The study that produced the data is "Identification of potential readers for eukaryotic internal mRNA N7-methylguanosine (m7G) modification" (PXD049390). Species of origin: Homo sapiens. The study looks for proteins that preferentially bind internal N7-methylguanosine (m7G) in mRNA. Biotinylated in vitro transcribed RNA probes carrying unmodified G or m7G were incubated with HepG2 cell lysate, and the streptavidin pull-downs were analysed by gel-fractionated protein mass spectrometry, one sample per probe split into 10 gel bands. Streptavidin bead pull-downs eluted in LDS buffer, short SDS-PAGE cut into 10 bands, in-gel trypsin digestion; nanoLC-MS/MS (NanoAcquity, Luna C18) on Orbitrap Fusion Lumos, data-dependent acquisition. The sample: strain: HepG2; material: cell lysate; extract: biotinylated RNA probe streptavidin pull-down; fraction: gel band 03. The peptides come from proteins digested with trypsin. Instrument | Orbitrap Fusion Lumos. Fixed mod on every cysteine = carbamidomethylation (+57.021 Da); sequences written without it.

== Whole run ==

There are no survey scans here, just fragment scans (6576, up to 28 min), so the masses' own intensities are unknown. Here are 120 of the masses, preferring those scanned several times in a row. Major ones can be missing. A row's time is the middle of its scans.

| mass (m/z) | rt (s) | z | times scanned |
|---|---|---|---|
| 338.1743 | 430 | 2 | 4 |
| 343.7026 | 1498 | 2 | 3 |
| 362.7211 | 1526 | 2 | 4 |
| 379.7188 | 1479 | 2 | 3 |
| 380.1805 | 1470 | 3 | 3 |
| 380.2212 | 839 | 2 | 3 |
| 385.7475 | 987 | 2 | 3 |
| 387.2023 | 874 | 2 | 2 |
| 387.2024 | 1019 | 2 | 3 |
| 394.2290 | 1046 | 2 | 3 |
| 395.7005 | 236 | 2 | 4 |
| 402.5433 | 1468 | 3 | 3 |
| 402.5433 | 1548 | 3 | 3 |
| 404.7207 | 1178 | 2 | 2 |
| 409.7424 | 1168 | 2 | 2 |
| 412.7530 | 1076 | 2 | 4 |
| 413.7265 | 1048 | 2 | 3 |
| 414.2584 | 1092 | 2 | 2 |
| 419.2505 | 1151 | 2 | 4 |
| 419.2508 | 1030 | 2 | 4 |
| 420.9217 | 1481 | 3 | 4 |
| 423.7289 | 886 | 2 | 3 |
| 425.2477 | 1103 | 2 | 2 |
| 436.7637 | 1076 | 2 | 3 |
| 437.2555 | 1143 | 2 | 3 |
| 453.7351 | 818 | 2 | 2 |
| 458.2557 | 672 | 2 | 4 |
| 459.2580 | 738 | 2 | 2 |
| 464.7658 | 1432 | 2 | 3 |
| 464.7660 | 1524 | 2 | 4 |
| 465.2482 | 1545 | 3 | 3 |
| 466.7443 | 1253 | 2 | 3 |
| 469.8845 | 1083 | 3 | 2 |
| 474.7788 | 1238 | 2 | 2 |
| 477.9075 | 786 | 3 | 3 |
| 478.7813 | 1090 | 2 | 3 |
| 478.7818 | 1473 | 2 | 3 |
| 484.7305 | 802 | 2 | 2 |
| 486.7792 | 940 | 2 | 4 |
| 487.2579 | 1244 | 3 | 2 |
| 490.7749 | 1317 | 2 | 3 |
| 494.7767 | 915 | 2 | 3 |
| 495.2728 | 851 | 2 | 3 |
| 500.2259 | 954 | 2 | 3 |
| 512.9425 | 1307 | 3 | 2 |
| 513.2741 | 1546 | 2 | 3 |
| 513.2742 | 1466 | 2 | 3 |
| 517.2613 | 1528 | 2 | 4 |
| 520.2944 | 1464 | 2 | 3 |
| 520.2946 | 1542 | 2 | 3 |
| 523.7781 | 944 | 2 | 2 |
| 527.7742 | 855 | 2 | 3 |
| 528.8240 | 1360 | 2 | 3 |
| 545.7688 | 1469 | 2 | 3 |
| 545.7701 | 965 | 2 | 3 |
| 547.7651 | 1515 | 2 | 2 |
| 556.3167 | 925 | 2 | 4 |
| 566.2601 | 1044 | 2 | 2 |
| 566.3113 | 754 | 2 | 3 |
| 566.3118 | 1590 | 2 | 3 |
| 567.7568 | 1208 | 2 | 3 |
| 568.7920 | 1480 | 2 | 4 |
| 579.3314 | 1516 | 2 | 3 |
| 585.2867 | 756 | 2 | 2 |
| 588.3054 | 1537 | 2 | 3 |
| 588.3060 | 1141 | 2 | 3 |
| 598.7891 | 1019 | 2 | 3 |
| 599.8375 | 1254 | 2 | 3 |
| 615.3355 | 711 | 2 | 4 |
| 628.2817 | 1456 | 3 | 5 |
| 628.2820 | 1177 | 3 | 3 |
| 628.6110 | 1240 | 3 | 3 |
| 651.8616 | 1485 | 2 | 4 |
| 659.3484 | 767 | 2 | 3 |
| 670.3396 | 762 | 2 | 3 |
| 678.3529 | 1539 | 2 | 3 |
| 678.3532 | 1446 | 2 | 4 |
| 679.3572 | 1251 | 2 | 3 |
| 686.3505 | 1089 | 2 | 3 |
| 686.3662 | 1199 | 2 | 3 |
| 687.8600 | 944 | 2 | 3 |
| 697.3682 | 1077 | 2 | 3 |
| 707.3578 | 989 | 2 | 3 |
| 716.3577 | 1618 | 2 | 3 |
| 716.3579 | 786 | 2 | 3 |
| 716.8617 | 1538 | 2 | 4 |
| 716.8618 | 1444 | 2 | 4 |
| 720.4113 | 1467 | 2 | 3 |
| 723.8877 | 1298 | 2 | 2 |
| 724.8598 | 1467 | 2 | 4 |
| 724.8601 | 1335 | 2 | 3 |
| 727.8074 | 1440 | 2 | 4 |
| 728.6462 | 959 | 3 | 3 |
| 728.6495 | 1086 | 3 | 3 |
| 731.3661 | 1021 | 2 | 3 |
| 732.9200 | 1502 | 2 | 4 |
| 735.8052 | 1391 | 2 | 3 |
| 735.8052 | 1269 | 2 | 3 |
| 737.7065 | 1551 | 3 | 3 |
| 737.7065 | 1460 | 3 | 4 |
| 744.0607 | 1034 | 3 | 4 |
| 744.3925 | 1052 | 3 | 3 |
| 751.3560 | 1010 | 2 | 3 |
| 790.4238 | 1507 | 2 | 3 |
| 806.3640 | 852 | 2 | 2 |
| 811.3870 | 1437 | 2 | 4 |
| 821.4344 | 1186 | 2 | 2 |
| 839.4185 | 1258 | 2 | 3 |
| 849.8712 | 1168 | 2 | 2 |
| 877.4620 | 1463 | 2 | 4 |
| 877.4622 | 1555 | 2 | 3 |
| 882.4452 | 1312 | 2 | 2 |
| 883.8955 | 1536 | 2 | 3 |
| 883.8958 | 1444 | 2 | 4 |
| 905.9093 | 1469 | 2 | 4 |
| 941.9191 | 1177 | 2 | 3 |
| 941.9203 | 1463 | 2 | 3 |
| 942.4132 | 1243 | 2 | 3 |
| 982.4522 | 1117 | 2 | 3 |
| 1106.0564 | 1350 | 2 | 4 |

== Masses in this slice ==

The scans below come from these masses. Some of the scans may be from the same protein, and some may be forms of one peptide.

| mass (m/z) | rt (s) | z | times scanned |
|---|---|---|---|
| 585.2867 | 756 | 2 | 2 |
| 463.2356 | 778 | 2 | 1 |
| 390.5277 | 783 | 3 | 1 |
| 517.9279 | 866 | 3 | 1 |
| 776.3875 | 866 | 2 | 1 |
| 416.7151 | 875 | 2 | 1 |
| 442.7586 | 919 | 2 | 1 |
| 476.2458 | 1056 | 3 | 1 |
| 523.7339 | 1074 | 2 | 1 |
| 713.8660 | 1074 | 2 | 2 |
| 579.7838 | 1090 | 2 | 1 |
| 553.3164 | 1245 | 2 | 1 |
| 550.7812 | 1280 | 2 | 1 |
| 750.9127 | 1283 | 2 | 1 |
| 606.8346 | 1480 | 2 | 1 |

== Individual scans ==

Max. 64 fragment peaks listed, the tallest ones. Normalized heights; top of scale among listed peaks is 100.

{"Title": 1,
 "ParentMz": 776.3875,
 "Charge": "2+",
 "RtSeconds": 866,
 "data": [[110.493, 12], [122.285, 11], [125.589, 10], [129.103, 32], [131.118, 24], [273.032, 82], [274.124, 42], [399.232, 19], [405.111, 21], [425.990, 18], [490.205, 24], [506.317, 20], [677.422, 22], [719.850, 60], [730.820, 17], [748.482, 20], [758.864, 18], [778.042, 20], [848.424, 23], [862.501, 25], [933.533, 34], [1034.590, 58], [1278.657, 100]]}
Identified fragments:
mz,ion
129.103,y1-H2O
274.124,b2
405.111,int CDE
677.422,y6
719.850,y13++
862.501,y8
933.533,y9
1034.590,y10
1278.657,y12
Proposed peptide: ICDETANATSTLKK
How sure: probable
From: Transcription termination factor 1 (TTF1, Q15361)

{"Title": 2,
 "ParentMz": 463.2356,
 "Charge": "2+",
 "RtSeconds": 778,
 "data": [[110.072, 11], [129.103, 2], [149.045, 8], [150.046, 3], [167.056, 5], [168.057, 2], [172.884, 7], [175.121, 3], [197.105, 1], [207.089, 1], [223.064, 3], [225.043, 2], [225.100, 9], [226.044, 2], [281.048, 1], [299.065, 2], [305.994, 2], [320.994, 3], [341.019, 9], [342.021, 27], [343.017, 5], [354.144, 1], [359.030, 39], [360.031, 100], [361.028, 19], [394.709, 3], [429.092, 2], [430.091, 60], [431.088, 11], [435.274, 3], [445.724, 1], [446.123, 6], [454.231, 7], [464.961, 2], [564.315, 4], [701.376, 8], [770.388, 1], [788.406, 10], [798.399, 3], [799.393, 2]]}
Identified fragments:
mz,ion
110.072,H immonium
175.121,y1
197.105,a2
207.089,b2-H2O
225.100,b2
394.709,y6++
435.274,y3
454.231,prec-H2O++
564.315,y4
701.376,y5
788.406,y6
Proposed peptide: HSHEIFR
How sure: confident
From: Transcription termination factor 1 (TTF1, Q15361)

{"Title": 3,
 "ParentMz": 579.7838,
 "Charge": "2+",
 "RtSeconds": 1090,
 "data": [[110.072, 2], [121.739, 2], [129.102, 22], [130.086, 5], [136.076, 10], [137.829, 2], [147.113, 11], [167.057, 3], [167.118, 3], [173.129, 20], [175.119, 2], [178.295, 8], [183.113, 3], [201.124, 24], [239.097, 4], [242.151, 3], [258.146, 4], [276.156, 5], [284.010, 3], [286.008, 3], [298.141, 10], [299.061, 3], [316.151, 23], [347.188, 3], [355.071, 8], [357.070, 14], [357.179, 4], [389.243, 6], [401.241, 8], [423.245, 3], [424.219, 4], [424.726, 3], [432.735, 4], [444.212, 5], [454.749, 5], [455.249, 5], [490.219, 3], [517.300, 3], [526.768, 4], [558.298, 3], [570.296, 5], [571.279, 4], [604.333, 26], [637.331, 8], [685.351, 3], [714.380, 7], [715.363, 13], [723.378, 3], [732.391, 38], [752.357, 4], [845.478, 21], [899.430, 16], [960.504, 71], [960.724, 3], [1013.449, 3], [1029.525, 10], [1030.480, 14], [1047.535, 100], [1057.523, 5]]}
Identified fragments:
mz,ion
129.102,y1-H2O
130.086,y1-NH3
136.076,Y immonium
147.113,y1
424.219,y3
571.279,prec-NH3++
637.331,y5
752.357,y6
899.430,y7
1013.449,y8-NH3
1030.480,y8
Proposed peptide: KMFDVNNYK
How sure: probable
From: Transcription termination factor 1 (TTF1, Q15361)

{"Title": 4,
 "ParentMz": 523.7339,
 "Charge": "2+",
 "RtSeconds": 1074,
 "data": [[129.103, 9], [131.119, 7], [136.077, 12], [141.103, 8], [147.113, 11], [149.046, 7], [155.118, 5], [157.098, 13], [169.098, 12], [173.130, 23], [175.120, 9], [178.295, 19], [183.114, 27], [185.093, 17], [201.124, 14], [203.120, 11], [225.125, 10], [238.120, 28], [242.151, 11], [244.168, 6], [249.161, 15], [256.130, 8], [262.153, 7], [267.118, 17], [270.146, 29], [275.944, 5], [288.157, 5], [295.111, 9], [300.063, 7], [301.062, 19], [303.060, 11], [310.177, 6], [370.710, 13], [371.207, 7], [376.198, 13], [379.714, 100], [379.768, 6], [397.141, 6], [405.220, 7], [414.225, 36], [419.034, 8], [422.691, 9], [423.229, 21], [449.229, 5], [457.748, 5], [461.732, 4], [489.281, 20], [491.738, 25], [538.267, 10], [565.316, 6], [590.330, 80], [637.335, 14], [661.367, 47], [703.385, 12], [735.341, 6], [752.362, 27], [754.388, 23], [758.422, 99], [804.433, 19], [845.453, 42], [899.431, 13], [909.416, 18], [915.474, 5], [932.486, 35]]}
Compared with scan 3, the neutral mass is about 112.10 Da lighter. The peaks in common include scan 3's y1, y5, y6 and y7.
Identified fragments:
mz,ion
129.103,y1-H2O
136.077,Y immonium
147.113,y1
267.118,a2
295.111,b2
310.177,y2
491.738,prec-CH4SO++
538.267,y4
637.335,y5
735.341,y6-NH3
752.362,y6
899.431,y7
Proposed peptide: M[+15.9949]FDVNNYK
How sure: probable
From: Transcription termination factor 1 (TTF1, Q15361)
Probably mixed in: LSSPATLNSR, 2+, precursor 523.28. Ions: y1 175.120, b2 201.124, y2 262.153, b3 288.157, y3 376.198, y4 489.281, y5 590.330, y6 661.367, y7 758.422, y8 845.453, y9 932.486

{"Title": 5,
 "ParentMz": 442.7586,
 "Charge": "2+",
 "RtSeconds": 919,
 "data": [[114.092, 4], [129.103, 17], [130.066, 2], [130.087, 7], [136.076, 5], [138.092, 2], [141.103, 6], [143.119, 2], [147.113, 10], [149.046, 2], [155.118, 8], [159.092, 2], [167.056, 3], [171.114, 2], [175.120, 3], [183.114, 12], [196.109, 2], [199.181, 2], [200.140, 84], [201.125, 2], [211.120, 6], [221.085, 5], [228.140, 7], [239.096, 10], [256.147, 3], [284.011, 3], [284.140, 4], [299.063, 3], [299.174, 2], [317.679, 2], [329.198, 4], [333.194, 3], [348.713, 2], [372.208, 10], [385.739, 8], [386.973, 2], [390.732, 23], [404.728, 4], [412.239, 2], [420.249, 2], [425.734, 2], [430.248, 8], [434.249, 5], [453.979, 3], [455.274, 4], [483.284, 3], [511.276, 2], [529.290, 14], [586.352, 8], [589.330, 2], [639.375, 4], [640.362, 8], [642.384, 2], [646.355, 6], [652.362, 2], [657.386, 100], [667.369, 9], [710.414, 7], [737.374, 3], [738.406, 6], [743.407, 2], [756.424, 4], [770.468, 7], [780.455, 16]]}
Identified fragments:
mz,ion
129.103,y1-H2O
130.087,y1-NH3
147.113,y1
159.092,W immonium
200.140,a2
228.140,b4++
256.147,int PW-CO
284.140,int PW
299.174,b3
329.198,y5++
333.194,y2
385.739,y6++
412.239,y3-H2O
430.248,y3
434.249,prec-NH3++
455.274,b4
586.352,y4
640.362,y5-NH3
657.386,y5
710.414,a6
738.406,b6
770.468,y6
Proposed peptide: NIARPWK
How sure: confident
From: Transcription termination factor 1 (TTF1, Q15361)

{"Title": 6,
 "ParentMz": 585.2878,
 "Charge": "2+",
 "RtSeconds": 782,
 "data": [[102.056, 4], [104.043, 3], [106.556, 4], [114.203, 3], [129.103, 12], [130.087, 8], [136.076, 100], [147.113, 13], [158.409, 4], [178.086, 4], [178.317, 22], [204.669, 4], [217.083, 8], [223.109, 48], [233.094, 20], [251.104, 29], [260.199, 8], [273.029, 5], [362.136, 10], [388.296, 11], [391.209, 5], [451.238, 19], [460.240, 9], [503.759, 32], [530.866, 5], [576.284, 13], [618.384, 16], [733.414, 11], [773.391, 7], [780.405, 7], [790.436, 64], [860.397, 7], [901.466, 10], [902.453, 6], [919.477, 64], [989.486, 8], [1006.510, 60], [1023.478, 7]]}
Identified fragments:
mz,ion
102.056,E immonium
129.103,y1-H2O
130.087,y1-NH3
136.076,Y immonium
147.113,y1
217.083,int SE
223.109,a2
233.094,b2-H2O
251.104,b2
260.199,y2
362.136,b3-H2O
388.296,y3
451.238,y8-H2O++
460.240,y8++
503.759,y9++
576.284,prec-H2O++
618.384,y5
733.414,y6
790.436,y7
901.466,y8-H2O
902.453,y8-NH3
919.477,y8
989.486,y9-NH3
1006.510,y9
1023.478,b9
Proposed peptide: YSEGDTEKLK
How sure: confident
From: Transcription termination factor 1 (TTF1, Q15361)

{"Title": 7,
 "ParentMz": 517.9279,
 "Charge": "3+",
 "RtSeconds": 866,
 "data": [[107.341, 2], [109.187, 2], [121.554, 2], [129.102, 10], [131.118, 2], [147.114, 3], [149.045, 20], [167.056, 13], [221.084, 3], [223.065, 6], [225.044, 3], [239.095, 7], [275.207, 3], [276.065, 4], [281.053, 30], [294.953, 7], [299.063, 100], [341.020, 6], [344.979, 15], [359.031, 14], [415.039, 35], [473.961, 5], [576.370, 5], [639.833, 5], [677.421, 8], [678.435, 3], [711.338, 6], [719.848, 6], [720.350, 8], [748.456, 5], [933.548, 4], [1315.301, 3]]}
Same neutral mass as scan 1, at another charge and at about the same time. The peaks in common include scan 1's y6, y9 and y13++.
Identified fragments:
mz,ion
129.102,y1-H2O
147.114,y1
275.207,y2
576.370,y5
639.833,y12++
677.421,y6
711.338,y13-NH3++
719.848,y13++
720.350,y13++ iso1
748.456,y7
933.548,y9
Proposed peptide: ICDETANATSTLKK
How sure: probable
From: Transcription termination factor 1 (TTF1, Q15361)

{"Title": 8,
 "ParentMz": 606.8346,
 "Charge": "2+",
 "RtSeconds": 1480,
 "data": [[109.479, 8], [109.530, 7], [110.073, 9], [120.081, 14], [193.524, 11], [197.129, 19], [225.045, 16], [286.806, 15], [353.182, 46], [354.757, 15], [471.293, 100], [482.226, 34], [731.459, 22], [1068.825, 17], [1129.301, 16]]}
Identified fragments:
mz,ion
120.081,F immonium
197.129,a2
353.182,b3
471.293,y4
482.226,b4
731.459,y6
Proposed peptide: [-17.0265]-QLQEFIPNIK
How sure: probable
From: Transcription termination factor 1 (TTF1, Q15361)

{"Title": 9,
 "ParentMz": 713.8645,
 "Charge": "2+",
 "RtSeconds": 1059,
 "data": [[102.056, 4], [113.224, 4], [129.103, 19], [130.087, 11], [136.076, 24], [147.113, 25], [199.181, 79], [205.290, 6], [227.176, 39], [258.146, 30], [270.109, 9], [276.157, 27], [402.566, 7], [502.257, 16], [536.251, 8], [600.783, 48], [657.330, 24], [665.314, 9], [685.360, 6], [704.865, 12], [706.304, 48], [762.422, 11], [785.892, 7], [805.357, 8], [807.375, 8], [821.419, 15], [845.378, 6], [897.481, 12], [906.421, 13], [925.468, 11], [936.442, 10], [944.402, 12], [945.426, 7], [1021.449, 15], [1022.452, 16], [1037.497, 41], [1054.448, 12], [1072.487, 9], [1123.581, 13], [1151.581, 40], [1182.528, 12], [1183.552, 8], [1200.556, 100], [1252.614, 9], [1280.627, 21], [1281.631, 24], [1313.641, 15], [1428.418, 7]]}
Identified fragments:
mz,ion
102.056,E immonium
129.103,y1-H2O
130.087,y1-NH3
136.076,Y immonium
147.113,y1
199.181,a2
227.176,b2
258.146,y2-H2O
276.157,y2
502.257,y4
536.251,int YTDR
600.783,y9++
657.330,y10++
665.314,y5
704.865,prec-H2O++
762.422,b6
821.419,y6
897.481,a7
925.468,b7
936.442,y7
1037.497,y8
1123.581,a9
1151.581,b9
1182.528,y9-H2O
1200.556,y9
1280.627,b10
1281.631,b10 iso1
1313.641,y10
Proposed peptide: LLYTDRYPEEK
How sure: confident
From: Transcription termination factor 1 (TTF1, Q15361)

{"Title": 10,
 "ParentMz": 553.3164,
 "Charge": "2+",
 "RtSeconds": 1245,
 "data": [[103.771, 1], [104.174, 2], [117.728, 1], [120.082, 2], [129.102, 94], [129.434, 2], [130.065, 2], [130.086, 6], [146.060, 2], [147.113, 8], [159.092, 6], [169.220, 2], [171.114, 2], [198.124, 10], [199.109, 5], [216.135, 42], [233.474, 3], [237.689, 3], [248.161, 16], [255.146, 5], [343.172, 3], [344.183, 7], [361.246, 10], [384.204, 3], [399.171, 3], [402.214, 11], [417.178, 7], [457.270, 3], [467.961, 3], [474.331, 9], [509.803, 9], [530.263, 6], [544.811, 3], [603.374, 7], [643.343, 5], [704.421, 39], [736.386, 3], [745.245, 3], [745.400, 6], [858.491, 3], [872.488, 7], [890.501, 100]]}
Identified fragments:
mz,ion
129.102,y1-H2O
130.086,y1-NH3
147.113,y1
159.092,W immonium
198.124,b2-H2O
199.109,b2-NH3
216.135,b2
248.161,y2
344.183,int TEI
361.246,y3
384.204,b3-H2O
399.171,int WTE-H2O
402.214,b3
417.178,int WTE
457.270,int TEIL
474.331,y4
509.803,y8++
530.263,int WTEI
544.811,prec-NH3++
603.374,y5
704.421,y6
872.488,y7-H2O
890.501,y7
Proposed peptide: SKWTEILTK
How sure: confident
From: Transcription termination factor 1 (TTF1, Q15361)

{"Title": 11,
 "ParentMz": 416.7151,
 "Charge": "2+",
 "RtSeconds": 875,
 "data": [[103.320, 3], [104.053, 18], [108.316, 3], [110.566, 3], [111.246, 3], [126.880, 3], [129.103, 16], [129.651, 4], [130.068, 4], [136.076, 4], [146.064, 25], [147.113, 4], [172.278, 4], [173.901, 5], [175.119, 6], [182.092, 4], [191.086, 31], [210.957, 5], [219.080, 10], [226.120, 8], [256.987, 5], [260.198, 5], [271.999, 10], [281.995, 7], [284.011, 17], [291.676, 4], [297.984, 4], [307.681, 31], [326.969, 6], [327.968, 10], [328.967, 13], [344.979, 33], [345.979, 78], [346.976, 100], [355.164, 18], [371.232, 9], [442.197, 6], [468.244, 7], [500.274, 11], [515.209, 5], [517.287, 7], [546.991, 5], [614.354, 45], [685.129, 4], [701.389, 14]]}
Identified fragments:
mz,ion
104.053,M immonium
129.103,y1-H2O
147.113,y1
191.086,a2
219.080,b2
260.198,y2
307.681,y5++
355.164,int PQE
371.232,y3-H2O
442.197,int SPQE
500.274,y4-NH3
614.354,y5
701.389,y6
Proposed peptide: MSPQELK
How sure: probable
From: Transcription termination factor 1 (TTF1, Q15361)

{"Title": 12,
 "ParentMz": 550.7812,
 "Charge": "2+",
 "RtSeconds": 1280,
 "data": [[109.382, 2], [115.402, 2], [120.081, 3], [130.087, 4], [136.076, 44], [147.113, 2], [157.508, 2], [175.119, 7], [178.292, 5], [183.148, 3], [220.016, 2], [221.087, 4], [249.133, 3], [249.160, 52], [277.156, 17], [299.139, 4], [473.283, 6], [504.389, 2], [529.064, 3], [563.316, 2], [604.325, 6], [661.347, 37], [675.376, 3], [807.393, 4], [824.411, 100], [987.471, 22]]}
Identified fragments:
mz,ion
136.076,Y immonium
175.119,y1
249.160,a2
277.156,b2
473.283,y4
604.325,y5
661.347,y6
824.411,y7
987.471,y8
Proposed peptide: IYYGMNALR
How sure: confident
From: Transcription termination factor 1 (TTF1, Q15361)

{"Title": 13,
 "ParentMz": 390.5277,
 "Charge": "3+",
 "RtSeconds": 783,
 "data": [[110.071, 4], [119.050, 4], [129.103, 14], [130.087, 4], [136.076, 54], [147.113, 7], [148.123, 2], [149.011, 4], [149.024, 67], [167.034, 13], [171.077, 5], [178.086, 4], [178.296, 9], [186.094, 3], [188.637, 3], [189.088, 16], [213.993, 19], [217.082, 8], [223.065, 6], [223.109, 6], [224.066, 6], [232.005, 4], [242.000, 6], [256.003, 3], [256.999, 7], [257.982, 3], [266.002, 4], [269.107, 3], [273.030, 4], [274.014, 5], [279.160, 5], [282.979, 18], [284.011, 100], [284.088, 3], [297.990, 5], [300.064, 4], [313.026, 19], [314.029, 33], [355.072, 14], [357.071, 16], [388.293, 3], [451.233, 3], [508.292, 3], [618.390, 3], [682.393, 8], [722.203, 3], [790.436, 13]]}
Same neutral mass as scan 6, in a different charge state and at about the same time. Recurring here: that scan's y1, y3, y5 and y7.
Identified fragments:
mz,ion
129.103,y1-H2O
130.087,y1-NH3
136.076,Y immonium
147.113,y1
223.109,a2
388.293,y3
451.233,y8-H2O++
618.390,y5
790.436,y7
Proposed peptide: YSEGDTEKLK
How sure: probable
From: Transcription termination factor 1 (TTF1, Q15361)

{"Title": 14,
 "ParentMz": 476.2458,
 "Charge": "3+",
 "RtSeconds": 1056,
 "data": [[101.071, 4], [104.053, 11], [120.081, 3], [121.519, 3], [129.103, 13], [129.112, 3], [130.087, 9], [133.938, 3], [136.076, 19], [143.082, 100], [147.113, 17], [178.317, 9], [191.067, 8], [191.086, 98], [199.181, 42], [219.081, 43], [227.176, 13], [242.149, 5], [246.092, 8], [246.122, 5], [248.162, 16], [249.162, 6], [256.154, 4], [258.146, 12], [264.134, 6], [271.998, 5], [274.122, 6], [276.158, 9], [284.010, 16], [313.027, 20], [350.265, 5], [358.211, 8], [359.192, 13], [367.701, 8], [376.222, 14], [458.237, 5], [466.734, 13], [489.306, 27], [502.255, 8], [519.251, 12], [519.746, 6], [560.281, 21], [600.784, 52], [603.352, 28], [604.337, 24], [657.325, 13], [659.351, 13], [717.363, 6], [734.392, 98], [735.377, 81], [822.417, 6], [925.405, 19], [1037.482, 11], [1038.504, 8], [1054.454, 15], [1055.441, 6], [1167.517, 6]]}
Same neutral mass as scan 9, in a different charge state and at about the same time. The peaks in common include scan 9's b2, y1, y2, y4, y8, y9++ and y10++.
Identified fragments:
mz,ion
129.103,y1-H2O
130.087,y1-NH3
136.076,Y immonium
147.113,y1
199.181,a2
227.176,b2
258.146,y2-H2O
276.158,y2
502.255,y4
519.251,y8++
600.784,y9++
657.325,y10++
1037.482,y8
Proposed peptide: LLYTDRYPEEK
How sure: confident
From: Transcription termination factor 1 (TTF1, Q15361)
Probably mixed in: SMMNLQTK, 2+, precursor 476.73. Ions: b2 219.081, y2 248.162, y3 376.222, y4 489.306, y5 603.352, y6 734.392

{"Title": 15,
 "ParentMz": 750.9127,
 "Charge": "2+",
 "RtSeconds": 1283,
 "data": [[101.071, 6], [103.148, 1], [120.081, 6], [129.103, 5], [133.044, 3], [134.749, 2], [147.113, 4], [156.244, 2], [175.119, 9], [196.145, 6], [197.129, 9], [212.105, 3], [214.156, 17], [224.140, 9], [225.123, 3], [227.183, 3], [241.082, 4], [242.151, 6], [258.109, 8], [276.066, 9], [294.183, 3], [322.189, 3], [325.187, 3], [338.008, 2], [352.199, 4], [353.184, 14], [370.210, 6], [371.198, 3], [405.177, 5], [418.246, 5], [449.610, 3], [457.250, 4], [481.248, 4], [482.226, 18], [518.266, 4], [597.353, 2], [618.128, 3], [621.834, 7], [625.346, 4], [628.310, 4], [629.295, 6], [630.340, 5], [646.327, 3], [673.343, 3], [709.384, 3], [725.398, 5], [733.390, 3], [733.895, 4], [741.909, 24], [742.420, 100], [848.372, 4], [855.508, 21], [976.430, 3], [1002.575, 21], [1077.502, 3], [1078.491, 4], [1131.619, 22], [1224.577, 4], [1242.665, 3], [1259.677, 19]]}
Identified fragments:
mz,ion
101.071,a1
120.081,F immonium
175.119,y1
212.105,int PN
214.156,a2
224.140,b2-H2O
225.123,b2-NH3
242.151,b2
258.109,int QE
325.187,int IPN
352.199,b3-H2O
353.184,b3-NH3
370.210,b3
405.177,int QEF
418.246,y3
482.226,b4-NH3
518.266,int LQEF
621.834,y10-NH3++
628.310,b5-H2O
629.295,b5-NH3
630.340,y10++
646.327,b5
725.398,y6-NH3
741.909,prec-H2O++
742.420,y6
855.508,y7
1002.575,y8
1131.619,y9
1259.677,y10
Proposed peptide: QLQEFIPNIKDR
How sure: confident
From: Transcription termination factor 1 (TTF1, Q15361)

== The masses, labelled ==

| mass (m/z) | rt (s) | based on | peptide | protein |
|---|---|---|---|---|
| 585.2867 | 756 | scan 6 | YSEGDTEKLK | TTF1 |
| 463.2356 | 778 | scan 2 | HSHEIFR | TTF1 |
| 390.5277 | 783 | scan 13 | YSEGDTEKLK | TTF1 |
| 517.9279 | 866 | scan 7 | ICDETANATSTLKK | TTF1 |
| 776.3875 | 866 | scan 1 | ICDETANATSTLKK | TTF1 |
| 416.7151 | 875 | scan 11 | MSPQELK | TTF1 |
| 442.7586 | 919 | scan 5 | NIARPWK | TTF1 |
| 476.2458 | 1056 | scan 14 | LLYTDRYPEEK | TTF1 |
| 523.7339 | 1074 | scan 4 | M[+15.9949]FDVNNYK | TTF1 |
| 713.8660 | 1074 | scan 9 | LLYTDRYPEEK | TTF1 |
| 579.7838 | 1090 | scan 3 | KMFDVNNYK | TTF1 |
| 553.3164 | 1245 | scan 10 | SKWTEILTK | TTF1 |
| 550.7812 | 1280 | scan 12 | IYYGMNALR | TTF1 |
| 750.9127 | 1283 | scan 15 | QLQEFIPNIKDR | TTF1 |
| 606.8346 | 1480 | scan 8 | [-17.0265]-QLQEFIPNIK | TTF1 |

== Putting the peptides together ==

- Scans 1, 2, 3, 4, 5, 6, 7, 8, 9, 10, 11, 12, 13, 14 and 15: 12 peptides of Transcription termination factor 1 (TTF1, Q15361). These scans cover residues 32-38, 72-85, 497-508, 566-576, 595-601, 609-617, 620-629, 689-695, 739-747 and 755-763 of its 905 residues.